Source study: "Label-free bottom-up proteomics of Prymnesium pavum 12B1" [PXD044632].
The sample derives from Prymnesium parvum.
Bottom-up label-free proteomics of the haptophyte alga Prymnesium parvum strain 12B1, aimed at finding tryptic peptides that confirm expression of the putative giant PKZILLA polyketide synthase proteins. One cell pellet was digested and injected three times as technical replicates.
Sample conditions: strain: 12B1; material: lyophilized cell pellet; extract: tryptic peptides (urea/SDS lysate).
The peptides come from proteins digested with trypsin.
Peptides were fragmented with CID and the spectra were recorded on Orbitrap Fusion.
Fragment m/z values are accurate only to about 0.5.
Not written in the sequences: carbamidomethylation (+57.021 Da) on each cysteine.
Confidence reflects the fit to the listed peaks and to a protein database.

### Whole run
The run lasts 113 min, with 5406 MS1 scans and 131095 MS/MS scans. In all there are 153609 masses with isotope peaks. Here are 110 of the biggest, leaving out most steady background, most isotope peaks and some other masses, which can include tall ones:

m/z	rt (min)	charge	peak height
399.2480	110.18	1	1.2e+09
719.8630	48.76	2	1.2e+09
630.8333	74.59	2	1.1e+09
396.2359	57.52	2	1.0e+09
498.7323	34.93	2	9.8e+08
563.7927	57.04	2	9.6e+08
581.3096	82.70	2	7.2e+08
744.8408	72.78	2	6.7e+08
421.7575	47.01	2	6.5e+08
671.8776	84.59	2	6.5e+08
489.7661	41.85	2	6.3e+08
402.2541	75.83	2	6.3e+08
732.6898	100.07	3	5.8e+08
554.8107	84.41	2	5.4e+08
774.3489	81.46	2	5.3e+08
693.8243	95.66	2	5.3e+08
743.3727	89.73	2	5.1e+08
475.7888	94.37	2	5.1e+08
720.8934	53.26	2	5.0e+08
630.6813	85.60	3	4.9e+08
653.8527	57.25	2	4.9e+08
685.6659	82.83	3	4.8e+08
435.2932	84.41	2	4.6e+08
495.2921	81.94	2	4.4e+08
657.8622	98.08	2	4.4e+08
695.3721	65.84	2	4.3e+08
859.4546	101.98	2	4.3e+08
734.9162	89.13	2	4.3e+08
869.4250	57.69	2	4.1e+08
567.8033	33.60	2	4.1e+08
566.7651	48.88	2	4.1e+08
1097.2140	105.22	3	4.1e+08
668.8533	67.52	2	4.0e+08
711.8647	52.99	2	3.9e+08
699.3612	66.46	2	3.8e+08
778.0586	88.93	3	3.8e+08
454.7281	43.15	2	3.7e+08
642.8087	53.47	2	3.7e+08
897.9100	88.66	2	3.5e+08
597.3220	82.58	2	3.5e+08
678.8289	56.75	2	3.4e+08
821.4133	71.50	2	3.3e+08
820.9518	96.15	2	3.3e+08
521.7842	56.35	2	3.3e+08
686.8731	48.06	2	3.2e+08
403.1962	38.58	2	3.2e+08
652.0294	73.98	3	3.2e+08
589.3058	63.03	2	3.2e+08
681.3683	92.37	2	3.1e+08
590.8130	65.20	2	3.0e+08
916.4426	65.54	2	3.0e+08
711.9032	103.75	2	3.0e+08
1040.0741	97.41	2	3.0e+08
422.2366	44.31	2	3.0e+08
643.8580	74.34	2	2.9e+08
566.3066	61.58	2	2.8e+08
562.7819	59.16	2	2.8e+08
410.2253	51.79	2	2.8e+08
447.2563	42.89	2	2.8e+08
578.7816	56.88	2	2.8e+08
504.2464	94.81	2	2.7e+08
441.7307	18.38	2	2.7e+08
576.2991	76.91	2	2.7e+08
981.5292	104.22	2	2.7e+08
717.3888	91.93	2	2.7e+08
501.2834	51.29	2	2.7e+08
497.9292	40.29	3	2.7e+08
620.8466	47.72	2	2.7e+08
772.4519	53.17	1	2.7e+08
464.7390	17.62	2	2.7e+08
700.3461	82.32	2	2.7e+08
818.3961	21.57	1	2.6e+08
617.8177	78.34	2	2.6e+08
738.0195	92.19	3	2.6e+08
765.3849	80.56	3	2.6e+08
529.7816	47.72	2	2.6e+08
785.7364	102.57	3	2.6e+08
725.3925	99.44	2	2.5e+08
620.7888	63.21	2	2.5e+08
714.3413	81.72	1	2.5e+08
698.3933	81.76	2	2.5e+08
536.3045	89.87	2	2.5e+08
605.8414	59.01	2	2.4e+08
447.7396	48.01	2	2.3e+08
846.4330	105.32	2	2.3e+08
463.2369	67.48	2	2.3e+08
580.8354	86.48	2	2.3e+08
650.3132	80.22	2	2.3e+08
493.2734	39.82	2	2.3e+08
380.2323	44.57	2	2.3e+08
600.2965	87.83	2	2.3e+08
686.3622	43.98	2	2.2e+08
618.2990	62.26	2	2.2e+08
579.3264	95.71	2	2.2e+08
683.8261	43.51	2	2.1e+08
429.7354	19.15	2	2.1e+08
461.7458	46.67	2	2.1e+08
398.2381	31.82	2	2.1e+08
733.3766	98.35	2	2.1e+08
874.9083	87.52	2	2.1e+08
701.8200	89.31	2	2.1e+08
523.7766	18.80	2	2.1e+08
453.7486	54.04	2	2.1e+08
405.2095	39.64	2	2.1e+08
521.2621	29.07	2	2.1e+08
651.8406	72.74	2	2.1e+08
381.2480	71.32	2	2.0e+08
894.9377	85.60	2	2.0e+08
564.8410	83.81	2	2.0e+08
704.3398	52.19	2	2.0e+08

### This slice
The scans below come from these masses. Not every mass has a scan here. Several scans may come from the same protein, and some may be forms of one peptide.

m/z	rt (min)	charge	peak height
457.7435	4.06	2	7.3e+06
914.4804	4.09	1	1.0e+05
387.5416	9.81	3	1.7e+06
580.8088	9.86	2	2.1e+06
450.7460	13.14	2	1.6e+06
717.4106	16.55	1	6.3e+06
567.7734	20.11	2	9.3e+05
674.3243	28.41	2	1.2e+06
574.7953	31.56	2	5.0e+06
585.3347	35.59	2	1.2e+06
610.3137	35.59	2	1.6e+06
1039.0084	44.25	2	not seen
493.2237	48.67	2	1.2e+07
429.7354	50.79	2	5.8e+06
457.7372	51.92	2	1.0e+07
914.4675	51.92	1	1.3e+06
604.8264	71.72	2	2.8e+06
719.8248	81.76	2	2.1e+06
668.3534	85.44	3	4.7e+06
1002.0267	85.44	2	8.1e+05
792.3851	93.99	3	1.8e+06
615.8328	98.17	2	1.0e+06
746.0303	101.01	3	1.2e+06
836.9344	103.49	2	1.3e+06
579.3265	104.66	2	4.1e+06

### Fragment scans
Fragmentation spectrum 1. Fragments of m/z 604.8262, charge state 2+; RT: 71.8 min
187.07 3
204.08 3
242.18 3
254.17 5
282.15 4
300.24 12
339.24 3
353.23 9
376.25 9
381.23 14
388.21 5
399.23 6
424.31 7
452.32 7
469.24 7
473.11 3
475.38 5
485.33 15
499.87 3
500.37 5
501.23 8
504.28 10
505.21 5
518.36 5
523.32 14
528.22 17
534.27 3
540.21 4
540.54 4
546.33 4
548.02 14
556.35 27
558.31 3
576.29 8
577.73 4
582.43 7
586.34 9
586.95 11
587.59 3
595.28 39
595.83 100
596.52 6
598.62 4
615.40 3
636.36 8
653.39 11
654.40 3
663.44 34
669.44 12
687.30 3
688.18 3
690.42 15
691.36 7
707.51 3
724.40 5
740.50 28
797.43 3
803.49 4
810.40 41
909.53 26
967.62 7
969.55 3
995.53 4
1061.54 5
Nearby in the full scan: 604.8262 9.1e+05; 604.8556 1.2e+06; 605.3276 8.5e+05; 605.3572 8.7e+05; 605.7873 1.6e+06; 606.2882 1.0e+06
ID: EGIVFSTVTAGK 0.99
Source protein: Peptidase S49 domain-containing protein (AB1Y20_006471, A0AB34IYK5)
Ion assignments: [(204.08, "y2"), (376.25, "y4"), (475.38, "y5"), (576.29, "y6"), (663.44, "y7"), (810.40, "y8"), (909.53, "y9"), (300.24, "b3"), (399.23, "b4"), (546.33, "b5"), (558.31, "y6-18"), (1061.54, "y11-18"), (282.15, "b3-18"), (381.23, "b4-18"), (528.22, "b5-18"), (615.40, "b6-18"), (518.36, "a5"), (595.83, "parent-18^2+")]

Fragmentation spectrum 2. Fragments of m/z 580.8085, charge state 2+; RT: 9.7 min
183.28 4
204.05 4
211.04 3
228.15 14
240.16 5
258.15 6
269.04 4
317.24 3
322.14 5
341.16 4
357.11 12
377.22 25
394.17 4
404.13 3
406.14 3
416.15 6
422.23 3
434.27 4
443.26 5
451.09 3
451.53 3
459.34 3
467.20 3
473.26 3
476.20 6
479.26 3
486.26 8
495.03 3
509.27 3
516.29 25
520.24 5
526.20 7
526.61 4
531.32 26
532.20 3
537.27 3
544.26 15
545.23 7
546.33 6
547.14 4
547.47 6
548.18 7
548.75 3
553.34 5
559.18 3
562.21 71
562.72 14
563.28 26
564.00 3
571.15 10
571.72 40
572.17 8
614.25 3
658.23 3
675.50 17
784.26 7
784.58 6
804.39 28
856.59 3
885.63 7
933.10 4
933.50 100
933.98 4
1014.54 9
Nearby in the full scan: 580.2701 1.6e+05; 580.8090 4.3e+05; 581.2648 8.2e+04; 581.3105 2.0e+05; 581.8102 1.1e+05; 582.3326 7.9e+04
ID: VKEEQAVTEK 0.99
Source protein: Radial spoke protein 3 (AB1Y20_016841, A0AB34I979)
Ion assignments: [(377.22, "y3"), (476.20, "y4"), (547.47, "y5"), (675.50, "y6"), (804.39, "y7"), (933.50, "y8"), (531.32, "y9^2+"), (228.15, "b2"), (357.11, "b3"), (486.26, "b4"), (614.25, "b5"), (784.58, "b7"), (885.63, "b8"), (1014.54, "b9"), (258.15, "y2-18"), (459.34, "y4-17"), (211.04, "b2-17"), (571.72, "parent-18^2+")]

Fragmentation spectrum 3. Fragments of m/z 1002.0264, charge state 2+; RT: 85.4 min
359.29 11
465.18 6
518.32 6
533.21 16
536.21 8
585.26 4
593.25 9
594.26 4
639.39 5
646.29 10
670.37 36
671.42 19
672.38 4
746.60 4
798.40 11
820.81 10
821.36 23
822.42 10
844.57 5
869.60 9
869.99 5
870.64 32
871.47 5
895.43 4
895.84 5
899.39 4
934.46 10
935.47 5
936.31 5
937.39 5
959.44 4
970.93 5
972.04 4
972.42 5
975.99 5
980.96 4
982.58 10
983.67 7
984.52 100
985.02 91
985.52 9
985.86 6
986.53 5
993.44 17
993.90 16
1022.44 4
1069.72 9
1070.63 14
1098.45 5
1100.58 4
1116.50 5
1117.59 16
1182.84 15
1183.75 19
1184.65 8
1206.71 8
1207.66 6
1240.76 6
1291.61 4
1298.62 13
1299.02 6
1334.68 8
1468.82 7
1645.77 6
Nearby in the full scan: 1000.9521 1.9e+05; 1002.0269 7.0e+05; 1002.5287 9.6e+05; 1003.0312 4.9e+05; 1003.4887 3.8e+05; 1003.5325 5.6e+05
ID: [-17.0265]-QHDTAGLDLSIAKPVDAIR 0.99
Source protein: Isocitrate dehydrogenase (NADP(+)) (AB1Y20_004663, A0AB34IZW7)
Ion assignments: [(359.29, "y3"), (670.37, "y6"), (798.40, "y7"), (869.60, "y8"), (982.58, "y9"), (1069.72, "y10"), (1182.84, "y11"), (820.81, "y16^2+"), (465.18, "b4"), (536.21, "b5"), (593.25, "b6"), (821.36, "b8"), (934.46, "b9"), (518.32, "b5-18"), (1116.50, "b11-18"), (1117.59, "b11-17"), (594.26, "b6 13C"), (671.42, "y6 13C"), (822.42, "b8 13C"), (935.47, "b9 13C"), (983.67, "y9 13C")]

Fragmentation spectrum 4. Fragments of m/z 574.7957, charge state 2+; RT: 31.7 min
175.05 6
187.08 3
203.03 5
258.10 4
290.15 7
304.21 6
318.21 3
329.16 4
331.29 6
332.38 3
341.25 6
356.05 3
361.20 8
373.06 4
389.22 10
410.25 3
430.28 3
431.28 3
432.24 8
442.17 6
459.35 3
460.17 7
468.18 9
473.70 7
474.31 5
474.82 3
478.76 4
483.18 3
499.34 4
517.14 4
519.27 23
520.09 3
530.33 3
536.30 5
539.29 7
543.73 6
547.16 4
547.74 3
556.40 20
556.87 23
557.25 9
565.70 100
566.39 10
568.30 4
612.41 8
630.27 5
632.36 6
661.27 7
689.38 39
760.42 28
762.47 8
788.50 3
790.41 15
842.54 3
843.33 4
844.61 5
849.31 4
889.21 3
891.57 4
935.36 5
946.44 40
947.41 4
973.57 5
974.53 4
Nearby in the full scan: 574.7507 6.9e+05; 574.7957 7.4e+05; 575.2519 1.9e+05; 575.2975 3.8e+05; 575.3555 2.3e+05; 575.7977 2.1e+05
ID: VGTTTGISAADR 0.99
Source protein: 3,4-dihydroxy-2-butanone 4-phosphate synthase (AB1Y20_000164, A0AB34K7F1)
Ion assignments: [(175.05, "y1"), (290.15, "y2"), (361.20, "y3"), (519.27, "y5"), (632.36, "y6"), (689.38, "y7"), (790.41, "y8"), (258.10, "b3"), (460.17, "b5"), (630.27, "b7"), (788.50, "b9"), (341.25, "b4-18"), (442.17, "b5-18"), (499.34, "b6-18"), (612.41, "b7-18"), (331.29, "a4"), (760.42, "a9"), (946.44, "a11"), (565.70, "parent-18^2+"), (520.09, "y5 13C")]

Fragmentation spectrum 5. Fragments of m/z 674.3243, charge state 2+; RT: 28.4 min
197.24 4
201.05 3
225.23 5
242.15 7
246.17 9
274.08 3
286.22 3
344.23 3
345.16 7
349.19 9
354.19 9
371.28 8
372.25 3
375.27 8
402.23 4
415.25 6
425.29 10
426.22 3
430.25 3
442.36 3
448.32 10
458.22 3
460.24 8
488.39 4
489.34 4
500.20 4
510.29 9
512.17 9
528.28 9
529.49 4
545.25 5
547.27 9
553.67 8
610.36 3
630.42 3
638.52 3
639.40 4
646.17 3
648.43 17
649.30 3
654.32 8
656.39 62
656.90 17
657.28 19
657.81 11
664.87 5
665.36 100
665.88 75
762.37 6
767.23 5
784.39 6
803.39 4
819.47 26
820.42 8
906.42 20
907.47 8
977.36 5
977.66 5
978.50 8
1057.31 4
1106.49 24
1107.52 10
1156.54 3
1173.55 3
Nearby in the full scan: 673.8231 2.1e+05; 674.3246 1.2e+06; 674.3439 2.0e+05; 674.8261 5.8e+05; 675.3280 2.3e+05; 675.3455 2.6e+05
ID: QLEASGNTSDAVR 0.99
Source protein: Intraflagellar transport protein 140 homolog (AB1Y20_005165, A0AB34J5I0)
Ion assignments: [(274.08, "y2"), (345.16, "y3"), (460.24, "y4"), (547.27, "y5"), (648.43, "y6"), (762.37, "y7"), (819.47, "y8"), (906.42, "y9"), (1106.49, "y11"), (610.36, "y12^2+"), (242.15, "b2"), (371.28, "b3"), (1173.55, "b12"), (630.42, "y6-18"), (225.23, "b2-17"), (354.19, "b3-17"), (425.29, "b4-17"), (512.17, "b5-17"), (784.39, "b8-17"), (1156.54, "b12-17"), (665.36, "parent-18^2+"), (426.22, "b4-17 13C"), (649.30, "y6 13C"), (820.42, "y8 13C"), (907.47, "y9 13C"), (1107.52, "y11 13C")]

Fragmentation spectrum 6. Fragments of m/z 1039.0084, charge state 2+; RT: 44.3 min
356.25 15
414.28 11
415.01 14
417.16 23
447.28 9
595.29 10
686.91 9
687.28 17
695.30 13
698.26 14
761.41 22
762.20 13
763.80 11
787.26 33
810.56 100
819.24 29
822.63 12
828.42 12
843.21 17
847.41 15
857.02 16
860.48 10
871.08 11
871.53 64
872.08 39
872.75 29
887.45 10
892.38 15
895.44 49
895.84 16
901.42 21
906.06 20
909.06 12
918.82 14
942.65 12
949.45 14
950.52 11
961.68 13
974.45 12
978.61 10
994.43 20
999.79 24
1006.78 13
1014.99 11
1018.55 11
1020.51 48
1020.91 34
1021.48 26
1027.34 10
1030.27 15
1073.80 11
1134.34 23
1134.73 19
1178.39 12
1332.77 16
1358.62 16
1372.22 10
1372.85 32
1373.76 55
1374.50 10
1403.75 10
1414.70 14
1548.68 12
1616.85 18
ID: [+42.0106]-ATAGAPYAHATQPHTVAASGR 0.70
Source protein: Radial spoke protein 3 (AB1Y20_016841, A0AB34I979), if the peptide is right
Ion assignments: [(895.44, "y9"), (1332.77, "y13"), (1403.75, "y14"), (414.28, "b5"), (1616.85, "b16"), (1030.27, "parent-18^2+")]

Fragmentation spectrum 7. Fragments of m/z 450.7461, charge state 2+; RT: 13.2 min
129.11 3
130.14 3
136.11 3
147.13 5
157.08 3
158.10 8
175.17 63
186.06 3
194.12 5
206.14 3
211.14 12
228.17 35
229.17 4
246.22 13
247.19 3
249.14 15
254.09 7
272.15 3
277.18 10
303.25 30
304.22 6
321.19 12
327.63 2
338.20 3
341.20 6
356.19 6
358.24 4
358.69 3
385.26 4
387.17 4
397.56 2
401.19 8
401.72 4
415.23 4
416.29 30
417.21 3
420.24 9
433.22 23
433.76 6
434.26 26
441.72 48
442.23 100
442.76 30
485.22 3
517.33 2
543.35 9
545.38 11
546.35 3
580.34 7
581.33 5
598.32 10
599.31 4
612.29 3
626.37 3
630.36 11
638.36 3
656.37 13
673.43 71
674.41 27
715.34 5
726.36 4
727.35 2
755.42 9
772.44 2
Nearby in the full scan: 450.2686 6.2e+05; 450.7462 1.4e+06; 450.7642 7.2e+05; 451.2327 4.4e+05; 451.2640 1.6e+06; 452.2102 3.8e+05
ID: VQQEIQR 0.90
Source protein: Radial spoke protein 3 (AB1Y20_016841, A0AB34I979)
Ion assignments: [(175.17, "y1"), (303.25, "y2"), (416.29, "y3"), (545.38, "y4"), (673.43, "y5"), (228.17, "b2"), (356.19, "b3"), (485.22, "b4"), (598.32, "b5"), (726.36, "b6"), (158.10, "y1-17"), (656.37, "y5-17"), (211.14, "b2-17"), (338.20, "b3-18"), (580.34, "b5-18"), (442.23, "parent-18^2+"), (417.21, "y3 13C"), (546.35, "y4 13C"), (599.31, "b5 13C"), (674.41, "y5 13C")]

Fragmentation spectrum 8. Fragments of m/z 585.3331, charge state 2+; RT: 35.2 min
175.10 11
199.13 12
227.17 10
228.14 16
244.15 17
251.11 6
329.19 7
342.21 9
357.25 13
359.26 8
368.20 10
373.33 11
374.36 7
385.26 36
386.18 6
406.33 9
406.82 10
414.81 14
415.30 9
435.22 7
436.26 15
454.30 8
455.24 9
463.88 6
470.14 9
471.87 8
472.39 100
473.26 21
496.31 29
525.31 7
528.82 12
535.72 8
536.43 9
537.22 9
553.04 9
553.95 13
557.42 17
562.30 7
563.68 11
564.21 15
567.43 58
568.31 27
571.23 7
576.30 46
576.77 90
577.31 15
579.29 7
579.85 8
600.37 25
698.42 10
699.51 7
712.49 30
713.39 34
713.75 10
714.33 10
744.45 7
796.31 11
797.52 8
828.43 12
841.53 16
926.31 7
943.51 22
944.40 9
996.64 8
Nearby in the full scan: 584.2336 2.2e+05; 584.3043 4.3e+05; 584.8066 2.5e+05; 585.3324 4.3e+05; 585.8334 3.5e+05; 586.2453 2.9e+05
ID: LLDNNKSPLR 0.99
Source protein: Isocitrate dehydrogenase (NADP(+)) (AB1Y20_004663, A0AB34IZW7)
Ion assignments: [(175.10, "y1"), (385.26, "y3"), (600.37, "y5"), (828.43, "y7"), (414.81, "y7^2+"), (943.51, "y8"), (528.82, "y9^2+"), (227.17, "b2"), (342.21, "b3"), (698.42, "b6"), (368.20, "y3-17"), (454.30, "y4-18"), (455.24, "y4-17"), (199.13, "a2"), (472.39, "y4 or y8^2+"), (576.77, "parent-18^2+"), (386.18, "y3 13C"), (944.40, "y8 13C")]

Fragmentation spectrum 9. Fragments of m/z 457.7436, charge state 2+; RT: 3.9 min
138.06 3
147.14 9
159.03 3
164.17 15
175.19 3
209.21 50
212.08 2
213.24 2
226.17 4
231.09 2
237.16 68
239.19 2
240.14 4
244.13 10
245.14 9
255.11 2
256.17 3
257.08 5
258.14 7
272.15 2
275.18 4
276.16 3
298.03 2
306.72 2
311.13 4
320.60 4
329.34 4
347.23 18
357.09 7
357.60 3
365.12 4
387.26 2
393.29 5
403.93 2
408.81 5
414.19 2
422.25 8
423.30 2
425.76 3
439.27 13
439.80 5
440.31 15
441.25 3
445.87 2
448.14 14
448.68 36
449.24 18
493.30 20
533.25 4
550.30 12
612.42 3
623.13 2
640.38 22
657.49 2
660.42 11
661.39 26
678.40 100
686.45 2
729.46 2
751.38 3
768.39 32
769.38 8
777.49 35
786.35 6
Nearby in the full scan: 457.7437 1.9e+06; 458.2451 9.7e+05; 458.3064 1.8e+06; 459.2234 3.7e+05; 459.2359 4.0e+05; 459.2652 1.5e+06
ID: HVQQFQK 0.99
Source protein: Isocitrate dehydrogenase (NADP(+)) (AB1Y20_004663, A0AB34IZW7)
Ion assignments: [(147.14, "y1"), (275.18, "y2"), (422.25, "y3"), (550.30, "y4"), (678.40, "y5"), (777.49, "y6"), (237.16, "b2"), (365.12, "b3"), (493.30, "b4"), (640.38, "b5"), (768.39, "b6"), (258.14, "y2-17"), (533.25, "y4-17"), (660.42, "y5-18"), (661.39, "y5-17"), (347.23, "b3-18"), (751.38, "b6-17"), (209.21, "a2"), (448.68, "parent-18^2+"), (423.30, "y3 13C"), (769.38, "b6 13C")]

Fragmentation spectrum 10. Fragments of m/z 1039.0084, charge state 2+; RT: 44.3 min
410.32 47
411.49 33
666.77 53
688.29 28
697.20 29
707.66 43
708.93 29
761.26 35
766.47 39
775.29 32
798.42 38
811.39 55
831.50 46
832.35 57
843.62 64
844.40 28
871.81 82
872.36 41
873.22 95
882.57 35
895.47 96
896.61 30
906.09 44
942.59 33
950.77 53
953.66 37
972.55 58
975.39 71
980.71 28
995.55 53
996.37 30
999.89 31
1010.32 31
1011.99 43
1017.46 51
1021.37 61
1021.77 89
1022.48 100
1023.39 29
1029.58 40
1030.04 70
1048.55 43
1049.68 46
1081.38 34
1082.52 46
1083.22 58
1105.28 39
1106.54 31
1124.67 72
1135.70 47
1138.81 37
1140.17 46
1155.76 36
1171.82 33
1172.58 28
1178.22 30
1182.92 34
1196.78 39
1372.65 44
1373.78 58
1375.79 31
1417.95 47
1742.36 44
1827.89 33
ID: [+42.0106]-ATAGAPYAHATQPHTVAASGR 0.99
Source protein: Radial spoke protein 3 (AB1Y20_016841, A0AB34I979)
Ion assignments: [(798.42, "y8"), (895.47, "y9"), (1124.67, "y11"), (666.77, "y13^2+"), (832.35, "y16^2+"), (882.57, "b9"), (708.93, "b14^2+"), (1030.04, "parent-18^2+"), (896.61, "y9 13C")]

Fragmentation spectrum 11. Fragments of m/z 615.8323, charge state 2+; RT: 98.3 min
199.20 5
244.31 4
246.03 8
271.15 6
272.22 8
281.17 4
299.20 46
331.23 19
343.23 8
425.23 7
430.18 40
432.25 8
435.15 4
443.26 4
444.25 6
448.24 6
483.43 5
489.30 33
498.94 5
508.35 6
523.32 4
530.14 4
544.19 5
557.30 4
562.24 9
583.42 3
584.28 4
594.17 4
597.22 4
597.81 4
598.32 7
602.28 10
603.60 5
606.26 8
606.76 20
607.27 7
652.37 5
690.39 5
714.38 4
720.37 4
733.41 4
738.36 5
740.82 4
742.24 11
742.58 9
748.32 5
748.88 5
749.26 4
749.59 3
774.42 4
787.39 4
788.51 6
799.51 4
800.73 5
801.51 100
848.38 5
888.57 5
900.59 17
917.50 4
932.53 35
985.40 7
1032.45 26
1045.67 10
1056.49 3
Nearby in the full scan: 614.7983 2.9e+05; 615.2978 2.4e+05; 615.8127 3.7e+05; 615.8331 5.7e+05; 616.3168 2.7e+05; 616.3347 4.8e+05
ID: NALMPFLTAPR 0.95
Source protein: FHA domain-containing protein (AB1Y20_004157, A0AB34J5X4)
Ion assignments: [(272.22, "y2"), (343.23, "y3"), (444.25, "y4"), (557.30, "y5"), (801.51, "y7"), (932.53, "y8"), (1045.67, "y9"), (523.32, "y9^2+"), (299.20, "b3"), (430.18, "b4"), (787.39, "b7"), (888.57, "b8"), (1056.49, "b10"), (281.17, "b3-18"), (271.15, "a3"), (606.76, "parent-18^2+")]

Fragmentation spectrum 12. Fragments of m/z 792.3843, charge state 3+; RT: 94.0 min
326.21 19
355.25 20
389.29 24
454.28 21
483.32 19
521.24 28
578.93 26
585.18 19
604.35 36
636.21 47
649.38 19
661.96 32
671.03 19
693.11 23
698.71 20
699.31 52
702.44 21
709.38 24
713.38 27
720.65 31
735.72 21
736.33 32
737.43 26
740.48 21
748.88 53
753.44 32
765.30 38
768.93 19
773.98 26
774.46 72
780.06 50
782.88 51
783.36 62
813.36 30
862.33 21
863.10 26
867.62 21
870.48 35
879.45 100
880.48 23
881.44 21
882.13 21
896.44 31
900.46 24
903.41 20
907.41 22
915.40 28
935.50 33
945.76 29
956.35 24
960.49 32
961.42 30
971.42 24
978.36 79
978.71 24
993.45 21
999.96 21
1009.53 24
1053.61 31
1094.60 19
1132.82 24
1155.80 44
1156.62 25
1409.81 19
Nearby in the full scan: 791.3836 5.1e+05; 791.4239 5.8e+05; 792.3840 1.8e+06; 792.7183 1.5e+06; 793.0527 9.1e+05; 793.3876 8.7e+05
ID: LAGLKPCGVLCEVVNEDGSMAR 0.99
Source protein: 3,4-dihydroxy-2-butanone 4-phosphate synthase (AB1Y20_000164, A0AB34K7F1)
Ion assignments: [(521.24, "y5"), (636.21, "y6"), (765.30, "y7"), (978.36, "y9"), (355.25, "b4"), (483.32, "b5"), (896.44, "b9"), (1009.53, "b10"), (585.18, "b11^2+"), (699.31, "b13^2+"), (748.88, "b14^2+"), (870.48, "b16^2+"), (956.35, "b18^2+"), (999.96, "b19^2+"), (862.33, "y8-17"), (879.45, "y8 or b9-17")]

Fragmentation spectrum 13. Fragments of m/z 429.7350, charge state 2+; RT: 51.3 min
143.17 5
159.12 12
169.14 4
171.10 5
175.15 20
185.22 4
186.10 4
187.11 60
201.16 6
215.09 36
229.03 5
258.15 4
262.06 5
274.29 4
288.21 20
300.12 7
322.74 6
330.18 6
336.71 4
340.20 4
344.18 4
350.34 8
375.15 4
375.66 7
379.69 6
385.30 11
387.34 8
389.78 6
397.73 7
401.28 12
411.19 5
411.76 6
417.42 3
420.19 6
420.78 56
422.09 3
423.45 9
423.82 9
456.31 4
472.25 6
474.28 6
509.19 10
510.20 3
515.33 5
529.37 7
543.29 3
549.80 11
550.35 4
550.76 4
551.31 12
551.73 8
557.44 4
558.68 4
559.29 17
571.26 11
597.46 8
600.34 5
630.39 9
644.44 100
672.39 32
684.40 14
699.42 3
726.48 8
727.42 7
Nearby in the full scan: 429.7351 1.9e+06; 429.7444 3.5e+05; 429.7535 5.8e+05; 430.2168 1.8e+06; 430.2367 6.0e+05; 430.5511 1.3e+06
ID: LGESSPLR 0.80 or DVDQIIR 0.10
The fragments do not clearly separate these candidates.
Source protein: FHA domain-containing protein (AB1Y20_004157, A0AB34J5X4), if the peptide is right
Ion assignments for the first candidate: [(175.15, "y1"), (288.21, "y2"), (385.30, "y3"), (472.25, "y4"), (559.29, "y5"), (171.10, "b2"), (300.12, "b3"), (387.34, "b4"), (474.28, "b5"), (571.26, "b6"), (684.40, "b7"), (456.31, "b5-18"), (143.17, "a2"), (543.29, "a6"), (420.78, "parent-18^2+")]

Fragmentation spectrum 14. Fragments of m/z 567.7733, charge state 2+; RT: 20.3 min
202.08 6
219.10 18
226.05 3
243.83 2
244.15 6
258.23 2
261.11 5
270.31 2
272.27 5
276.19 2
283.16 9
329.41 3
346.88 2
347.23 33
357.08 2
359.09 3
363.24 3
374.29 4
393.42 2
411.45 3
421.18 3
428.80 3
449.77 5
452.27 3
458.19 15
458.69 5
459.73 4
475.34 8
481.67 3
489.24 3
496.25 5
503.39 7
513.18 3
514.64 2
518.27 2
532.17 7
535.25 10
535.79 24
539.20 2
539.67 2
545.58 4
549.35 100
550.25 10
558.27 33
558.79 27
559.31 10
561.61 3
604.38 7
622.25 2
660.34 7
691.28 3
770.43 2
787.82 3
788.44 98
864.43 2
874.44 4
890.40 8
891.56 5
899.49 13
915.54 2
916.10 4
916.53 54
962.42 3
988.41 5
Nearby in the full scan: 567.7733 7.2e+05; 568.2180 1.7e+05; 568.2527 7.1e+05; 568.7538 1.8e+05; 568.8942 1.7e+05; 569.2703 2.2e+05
ID: AM[+15.9949]QPSETLNK 0.99
Source protein: Isocitrate dehydrogenase (NADP(+)) (AB1Y20_004663, A0AB34IZW7)
Ion assignments: [(261.11, "y2"), (374.29, "y3"), (475.34, "y4"), (604.38, "y5"), (788.44, "y7"), (916.53, "y8"), (219.10, "b2"), (347.23, "b3"), (660.34, "b6"), (874.44, "b8"), (988.41, "b9"), (244.15, "y2-17"), (770.43, "y7-18"), (899.49, "y8-17"), (513.18, "b5-18"), (558.79, "parent-18^2+")]

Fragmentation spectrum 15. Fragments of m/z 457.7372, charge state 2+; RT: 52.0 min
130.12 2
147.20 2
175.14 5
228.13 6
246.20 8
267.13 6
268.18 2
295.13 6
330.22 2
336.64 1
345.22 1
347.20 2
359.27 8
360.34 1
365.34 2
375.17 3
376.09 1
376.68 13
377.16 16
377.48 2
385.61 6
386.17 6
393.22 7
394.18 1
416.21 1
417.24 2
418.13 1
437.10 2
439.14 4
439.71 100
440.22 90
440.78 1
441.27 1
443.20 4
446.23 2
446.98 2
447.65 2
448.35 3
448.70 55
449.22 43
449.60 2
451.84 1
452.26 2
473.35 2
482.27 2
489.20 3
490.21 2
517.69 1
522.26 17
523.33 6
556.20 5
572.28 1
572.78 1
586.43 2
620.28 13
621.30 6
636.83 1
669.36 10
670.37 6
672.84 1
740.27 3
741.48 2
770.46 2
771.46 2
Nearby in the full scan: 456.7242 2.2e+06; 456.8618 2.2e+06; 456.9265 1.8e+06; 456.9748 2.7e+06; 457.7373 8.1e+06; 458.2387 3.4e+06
ID: GSTFYIAR 0.99
Source protein: Isocitrate dehydrogenase (NADP(+)) (AB1Y20_004663, A0AB34IZW7)
Ion assignments: [(175.14, "y1"), (359.27, "y3"), (522.26, "y4"), (770.46, "y6"), (393.22, "b4"), (556.20, "b5"), (740.27, "b7"), (376.68, "y6-18^2+"), (375.17, "b4-18"), (246.20, "y2 or b3"), (669.36, "y5 or b6"), (448.70, "parent-18^2+"), (360.34, "y3 13C"), (394.18, "b4 13C"), (523.33, "y4 13C")]

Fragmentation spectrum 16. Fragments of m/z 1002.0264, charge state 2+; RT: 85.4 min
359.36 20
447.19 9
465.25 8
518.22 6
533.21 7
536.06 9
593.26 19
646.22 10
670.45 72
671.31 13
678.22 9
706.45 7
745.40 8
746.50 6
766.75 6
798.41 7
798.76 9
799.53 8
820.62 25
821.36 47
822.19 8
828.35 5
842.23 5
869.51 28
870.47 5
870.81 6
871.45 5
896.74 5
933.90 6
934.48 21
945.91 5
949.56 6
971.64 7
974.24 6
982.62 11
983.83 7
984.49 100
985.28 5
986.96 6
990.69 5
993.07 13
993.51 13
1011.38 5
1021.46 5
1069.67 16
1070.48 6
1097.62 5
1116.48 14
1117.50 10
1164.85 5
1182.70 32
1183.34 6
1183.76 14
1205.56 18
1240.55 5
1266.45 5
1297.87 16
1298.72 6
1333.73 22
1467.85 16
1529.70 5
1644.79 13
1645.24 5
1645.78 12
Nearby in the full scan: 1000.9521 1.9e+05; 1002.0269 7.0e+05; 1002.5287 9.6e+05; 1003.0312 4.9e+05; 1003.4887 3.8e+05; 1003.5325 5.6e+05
The same precursor as scan 3 and at about the same time. Shared peaks include that scan's y3, y6, y7, y8, y9, y10, y11 and y16^2+.
ID: [-17.0265]-QHDTAGLDLSIAKPVDAIR 0.99
Source protein: Isocitrate dehydrogenase (NADP(+)) (AB1Y20_004663, A0AB34IZW7)
Ion assignments: [(359.36, "y3"), (670.45, "y6"), (798.41, "y7"), (869.51, "y8"), (982.62, "y9"), (1069.67, "y10"), (1182.70, "y11"), (1297.87, "y12"), (1467.85, "y14"), (820.62, "y16^2+"), (465.25, "b4"), (593.26, "b6"), (821.36, "b8"), (934.48, "b9"), (1021.46, "b10"), (1205.56, "b12"), (1333.73, "b13"), (1529.70, "b15"), (1644.79, "b16"), (1164.85, "y11-18"), (447.19, "b4-18"), (518.22, "b5-18"), (1116.48, "b11-18"), (993.07, "parent-18^2+"), (671.31, "y6 13C"), (822.19, "b8 13C"), (870.47, "y8 13C"), (1070.48, "y10 13C"), (1298.72, "y12 13C")]

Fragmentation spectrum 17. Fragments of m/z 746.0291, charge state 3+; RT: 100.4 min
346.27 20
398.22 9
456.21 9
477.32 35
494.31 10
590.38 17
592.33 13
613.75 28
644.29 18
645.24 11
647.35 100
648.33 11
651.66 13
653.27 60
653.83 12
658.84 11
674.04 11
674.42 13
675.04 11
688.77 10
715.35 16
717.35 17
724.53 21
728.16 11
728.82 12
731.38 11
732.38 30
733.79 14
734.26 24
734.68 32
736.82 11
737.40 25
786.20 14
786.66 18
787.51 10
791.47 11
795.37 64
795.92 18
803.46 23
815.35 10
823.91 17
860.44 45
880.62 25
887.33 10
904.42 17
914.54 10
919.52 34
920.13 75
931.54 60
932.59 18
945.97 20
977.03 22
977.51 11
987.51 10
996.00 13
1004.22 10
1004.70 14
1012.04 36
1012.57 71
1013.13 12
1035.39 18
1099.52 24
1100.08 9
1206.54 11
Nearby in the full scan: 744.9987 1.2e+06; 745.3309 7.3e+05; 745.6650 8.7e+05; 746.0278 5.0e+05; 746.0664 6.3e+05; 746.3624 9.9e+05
ID: ANGQFDVATMGNVANVGLMAQK 0.99
Source protein: Isocitrate dehydrogenase (NADP(+)) (AB1Y20_004663, A0AB34IZW7)
Ion assignments: [(346.27, "y3"), (477.32, "y4"), (590.38, "y5"), (647.35, "y6"), (860.44, "y8"), (931.54, "y9"), (717.35, "y14^2+"), (732.38, "b7"), (803.46, "b8"), (904.42, "b9"), (1206.54, "b12"), (653.27, "b13^2+"), (688.77, "b14^2+"), (795.37, "b16^2+"), (823.91, "b17^2+"), (880.62, "b18^2+"), (945.97, "b19^2+"), (914.54, "y9-17"), (1012.57, "y10-18"), (715.35, "b7-17"), (644.29, "b13-18^2+"), (648.33, "y6 13C"), (932.59, "y9 13C")]

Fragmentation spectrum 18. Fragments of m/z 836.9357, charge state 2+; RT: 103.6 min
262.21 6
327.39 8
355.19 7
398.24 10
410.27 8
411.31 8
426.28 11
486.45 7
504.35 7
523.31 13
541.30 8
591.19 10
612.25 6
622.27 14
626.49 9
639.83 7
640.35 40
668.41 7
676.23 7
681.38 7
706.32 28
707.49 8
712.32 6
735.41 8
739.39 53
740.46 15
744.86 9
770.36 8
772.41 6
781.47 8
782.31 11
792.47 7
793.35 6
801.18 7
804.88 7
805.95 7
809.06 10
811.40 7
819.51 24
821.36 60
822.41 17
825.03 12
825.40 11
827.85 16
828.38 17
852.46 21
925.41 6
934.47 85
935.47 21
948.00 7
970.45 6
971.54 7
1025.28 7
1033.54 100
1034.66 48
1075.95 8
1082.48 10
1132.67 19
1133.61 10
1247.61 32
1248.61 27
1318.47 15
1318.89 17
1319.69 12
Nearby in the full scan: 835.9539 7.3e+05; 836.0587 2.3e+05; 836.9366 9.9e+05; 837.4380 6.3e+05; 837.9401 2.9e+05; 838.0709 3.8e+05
ID: LAGLADVVIDDSELSR 0.99
Source protein: FHA domain-containing protein (AB1Y20_004157, A0AB34J5X4)
Ion assignments: [(262.21, "y2"), (504.35, "y4"), (591.19, "y5"), (706.32, "y6"), (821.36, "y7"), (934.47, "y8"), (1033.54, "y9"), (1132.67, "y10"), (1247.61, "y11"), (744.86, "y14^2+"), (355.19, "b4"), (426.28, "b5"), (541.30, "b6"), (640.35, "b7"), (739.39, "b8"), (852.46, "b9"), (1082.48, "b11"), (523.31, "b6-18"), (622.27, "b7-18"), (398.24, "a5"), (827.85, "parent-18^2+"), (707.49, "y6 13C"), (740.46, "b8 13C"), (822.41, "y7 13C"), (935.47, "y8 13C"), (1034.66, "y9 13C"), (1133.61, "y10 13C"), (1248.61, "y11 13C")]

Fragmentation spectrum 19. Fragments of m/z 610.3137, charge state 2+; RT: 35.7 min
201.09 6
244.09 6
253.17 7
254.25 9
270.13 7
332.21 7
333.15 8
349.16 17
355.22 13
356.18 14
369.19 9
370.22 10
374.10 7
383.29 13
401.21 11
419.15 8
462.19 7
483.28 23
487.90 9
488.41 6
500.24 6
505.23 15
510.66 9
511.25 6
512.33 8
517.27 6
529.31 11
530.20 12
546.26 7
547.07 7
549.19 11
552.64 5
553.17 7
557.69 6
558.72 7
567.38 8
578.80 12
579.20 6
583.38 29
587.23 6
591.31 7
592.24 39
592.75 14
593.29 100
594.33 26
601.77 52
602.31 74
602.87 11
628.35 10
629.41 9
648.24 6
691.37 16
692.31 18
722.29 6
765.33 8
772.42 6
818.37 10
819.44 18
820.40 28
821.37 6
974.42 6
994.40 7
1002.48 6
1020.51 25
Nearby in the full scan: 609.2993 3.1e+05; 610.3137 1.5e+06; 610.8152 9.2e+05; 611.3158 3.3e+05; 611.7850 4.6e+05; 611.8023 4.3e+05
ID: VTSIQVSSDGAR 0.99
Source protein: Intraflagellar transport protein 140 homolog (AB1Y20_005165, A0AB34J5I0)
Ion assignments: [(505.23, "y5"), (592.24, "y6"), (691.37, "y7"), (819.44, "y8"), (201.09, "b2"), (401.21, "b4"), (529.31, "b5"), (628.35, "b6"), (974.42, "b10"), (1002.48, "y10-17"), (270.13, "b3-18"), (383.29, "b4-18"), (511.25, "b5-18"), (512.33, "b5-17")]

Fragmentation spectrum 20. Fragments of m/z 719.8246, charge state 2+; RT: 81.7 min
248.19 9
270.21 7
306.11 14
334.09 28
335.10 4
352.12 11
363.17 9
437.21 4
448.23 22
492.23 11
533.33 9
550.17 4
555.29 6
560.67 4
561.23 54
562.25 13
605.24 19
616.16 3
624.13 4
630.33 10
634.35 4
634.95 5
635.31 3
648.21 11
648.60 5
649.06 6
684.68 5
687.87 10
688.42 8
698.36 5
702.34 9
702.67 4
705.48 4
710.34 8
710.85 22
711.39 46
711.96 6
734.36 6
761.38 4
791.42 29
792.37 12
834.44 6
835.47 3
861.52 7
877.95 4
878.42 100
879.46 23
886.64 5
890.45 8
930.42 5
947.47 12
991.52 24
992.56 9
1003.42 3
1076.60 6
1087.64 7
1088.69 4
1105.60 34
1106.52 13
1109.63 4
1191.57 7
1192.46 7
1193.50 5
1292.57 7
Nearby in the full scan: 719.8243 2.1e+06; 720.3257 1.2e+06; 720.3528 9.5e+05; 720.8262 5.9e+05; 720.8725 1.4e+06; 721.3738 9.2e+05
ID: M[+15.9949]WNISGELEDTK 0.99
Source protein: Isocitrate dehydrogenase (NADP(+)) (AB1Y20_004663, A0AB34IZW7)
Ion assignments: [(248.19, "y2"), (363.17, "y3"), (492.23, "y4"), (605.24, "y5"), (734.36, "y6"), (791.42, "y7"), (878.42, "y8"), (991.52, "y9"), (1105.60, "y10"), (334.09, "b2"), (448.23, "b3"), (561.23, "b4"), (648.21, "b5"), (834.44, "b7"), (947.47, "b8"), (1076.60, "b9"), (1191.57, "b10"), (1292.57, "b11"), (1087.64, "y10-18"), (630.33, "b5-18"), (930.42, "b8-17"), (306.11, "a2"), (533.33, "a4"), (710.85, "parent-18^2+"), (562.25, "b4 13C"), (792.37, "y7 13C"), (835.47, "b7 13C"), (879.46, "y8 13C"), (992.56, "y9 13C"), (1088.69, "y10-18 13C"), (1106.52, "y10 13C"), (1192.46, "b10 13C")]

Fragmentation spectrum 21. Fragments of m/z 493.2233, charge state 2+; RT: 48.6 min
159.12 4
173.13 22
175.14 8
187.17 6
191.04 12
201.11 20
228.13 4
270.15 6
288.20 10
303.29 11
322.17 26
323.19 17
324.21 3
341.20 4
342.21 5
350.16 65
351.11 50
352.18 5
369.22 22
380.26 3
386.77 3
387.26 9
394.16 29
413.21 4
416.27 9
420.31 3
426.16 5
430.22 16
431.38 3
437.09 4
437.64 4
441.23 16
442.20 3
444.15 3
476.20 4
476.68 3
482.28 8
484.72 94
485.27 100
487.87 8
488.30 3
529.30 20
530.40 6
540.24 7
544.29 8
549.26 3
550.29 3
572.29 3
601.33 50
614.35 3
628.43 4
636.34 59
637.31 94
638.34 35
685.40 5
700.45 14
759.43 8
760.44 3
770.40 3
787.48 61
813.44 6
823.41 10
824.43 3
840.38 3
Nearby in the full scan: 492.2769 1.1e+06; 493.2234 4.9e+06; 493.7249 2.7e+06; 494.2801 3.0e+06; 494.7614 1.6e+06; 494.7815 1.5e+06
ID: YWSEAMAK 0.90
Source protein: Isocitrate dehydrogenase (NADP(+)) (AB1Y20_004663, A0AB34IZW7)
Ion assignments: [(420.31, "y4"), (549.26, "y5"), (636.34, "y6"), (350.16, "b2"), (437.09, "b3"), (637.31, "b5"), (201.11, "y2-17"), (322.17, "a2"), (484.72, "parent-18^2+"), (159.12, "imm. W"), (638.34, "b5 13C")]

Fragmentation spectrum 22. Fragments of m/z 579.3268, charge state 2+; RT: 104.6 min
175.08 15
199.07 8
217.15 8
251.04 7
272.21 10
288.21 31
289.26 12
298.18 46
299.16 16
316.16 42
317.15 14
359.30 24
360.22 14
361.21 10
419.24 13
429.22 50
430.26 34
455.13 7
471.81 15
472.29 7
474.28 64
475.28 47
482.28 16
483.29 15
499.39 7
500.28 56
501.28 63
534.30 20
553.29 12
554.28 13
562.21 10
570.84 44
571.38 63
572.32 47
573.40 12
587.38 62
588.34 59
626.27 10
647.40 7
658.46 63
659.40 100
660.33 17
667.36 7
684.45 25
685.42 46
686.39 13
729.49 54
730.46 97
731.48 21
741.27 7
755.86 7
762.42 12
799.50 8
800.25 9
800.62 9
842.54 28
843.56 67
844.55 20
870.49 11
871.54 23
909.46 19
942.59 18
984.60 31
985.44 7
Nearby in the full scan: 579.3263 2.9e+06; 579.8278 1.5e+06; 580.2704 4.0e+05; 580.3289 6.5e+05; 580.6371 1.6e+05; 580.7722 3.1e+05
ID: DTVLAAIDALR 0.99
Source protein: 3,4-dihydroxy-2-butanone 4-phosphate synthase (AB1Y20_000164, A0AB34K7F1)
Ion assignments: [(175.08, "y1"), (359.30, "y3"), (474.28, "y4"), (587.38, "y5"), (658.46, "y6"), (729.49, "y7"), (842.54, "y8"), (217.15, "b2"), (316.16, "b3"), (429.22, "b4"), (500.28, "b5"), (571.38, "b6"), (684.45, "b7"), (799.50, "b8"), (870.49, "b9"), (199.07, "b2-18"), (298.18, "b3-18"), (482.28, "b5-18"), (553.29, "b6-18"), (667.36, "b7-17"), (472.29, "a5"), (288.21, "y2 or a3")]

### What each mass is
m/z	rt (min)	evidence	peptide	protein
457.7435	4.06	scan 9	HVQQFQK	Isocitrate dehydrogenase (NADP(+)) (A0AB34IZW7)
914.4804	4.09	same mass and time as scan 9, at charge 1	HVQQFQK	Isocitrate dehydrogenase (NADP(+)) (A0AB34IZW7)
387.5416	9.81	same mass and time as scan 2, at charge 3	VKEEQAVTEK	Radial spoke protein 3 (A0AB34I979)
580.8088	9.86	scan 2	VKEEQAVTEK	Radial spoke protein 3 (A0AB34I979)
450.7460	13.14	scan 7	VQQEIQR	Radial spoke protein 3 (A0AB34I979)
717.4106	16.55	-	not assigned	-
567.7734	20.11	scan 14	AM[+15.9949]QPSETLNK	Isocitrate dehydrogenase (NADP(+)) (A0AB34IZW7)
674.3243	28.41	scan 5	QLEASGNTSDAVR	Intraflagellar transport protein 140 homolog (A0AB34J5I0)
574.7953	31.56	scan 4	VGTTTGISAADR	3,4-dihydroxy-2-butanone 4-phosphate synthase (A0AB34K7F1)
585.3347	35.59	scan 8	LLDNNKSPLR	Isocitrate dehydrogenase (NADP(+)) (A0AB34IZW7)
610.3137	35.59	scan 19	VTSIQVSSDGAR	Intraflagellar transport protein 140 homolog (A0AB34J5I0)
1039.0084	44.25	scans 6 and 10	[+42.0106]-ATAGAPYAHATQPHTVAASGR	Radial spoke protein 3 (A0AB34I979)
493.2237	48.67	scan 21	YWSEAMAK	Isocitrate dehydrogenase (NADP(+)) (A0AB34IZW7)
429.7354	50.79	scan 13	LGESSPLR (uncertain)	FHA domain-containing protein (A0AB34J5X4), if the peptide is right
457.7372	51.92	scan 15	GSTFYIAR	Isocitrate dehydrogenase (NADP(+)) (A0AB34IZW7)
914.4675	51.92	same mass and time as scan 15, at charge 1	GSTFYIAR	Isocitrate dehydrogenase (NADP(+)) (A0AB34IZW7)
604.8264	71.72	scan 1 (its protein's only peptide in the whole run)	EGIVFSTVTAGK	Peptidase S49 domain-containing protein (A0AB34IYK5) (rests on one peptide)
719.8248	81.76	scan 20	M[+15.9949]WNISGELEDTK	Isocitrate dehydrogenase (NADP(+)) (A0AB34IZW7)
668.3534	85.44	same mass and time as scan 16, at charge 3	[-17.0265]-QHDTAGLDLSIAKPVDAIR	Isocitrate dehydrogenase (NADP(+)) (A0AB34IZW7)
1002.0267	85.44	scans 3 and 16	[-17.0265]-QHDTAGLDLSIAKPVDAIR	Isocitrate dehydrogenase (NADP(+)) (A0AB34IZW7)
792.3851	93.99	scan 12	LAGLKPCGVLCEVVNEDGSMAR	3,4-dihydroxy-2-butanone 4-phosphate synthase (A0AB34K7F1)
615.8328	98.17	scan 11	NALMPFLTAPR	FHA domain-containing protein (A0AB34J5X4)
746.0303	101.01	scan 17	ANGQFDVATMGNVANVGLMAQK	Isocitrate dehydrogenase (NADP(+)) (A0AB34IZW7)
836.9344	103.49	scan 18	LAGLADVVIDDSELSR	FHA domain-containing protein (A0AB34J5X4)
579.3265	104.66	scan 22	DTVLAAIDALR	3,4-dihydroxy-2-butanone 4-phosphate synthase (A0AB34K7F1)

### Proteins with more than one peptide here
- Scans 2, 7 and 10: 3 peptides of Radial spoke protein 3 (AB1Y20_016841, A0AB34I979). These scans cover residues 2-22 and 224-240 of its 374 residues. Scan 6 may belong here too.
- Scans 3, 8, 9, 14, 15, 16, 17, 20 and 21: 8 peptides of Isocitrate dehydrogenase (NADP(+)) (AB1Y20_004663, A0AB34IZW7). These scans cover residues 376-387, 408-429, 522-540, 603-609, 654-663, 672-687 and 734-743 of its 746 residues.
- Scans 4, 12 and 22: 3 peptides of 3,4-dihydroxy-2-butanone 4-phosphate synthase (AB1Y20_000164, A0AB34K7F1). These scans cover residues 12-22, 101-112 and 161-182 of its 215 residues.
- Scans 5 and 19: 2 peptides of Intraflagellar transport protein 140 homolog (AB1Y20_005165, A0AB34J5I0). These scans cover residues 569-580 and 902-914 of its 1446 residues.
- Scans 11 and 18: 2 peptides of FHA domain-containing protein (AB1Y20_004157, A0AB34J5X4). These scans cover residues 50-65 and 332-342 of its 419 residues. Scan 13 may belong here too.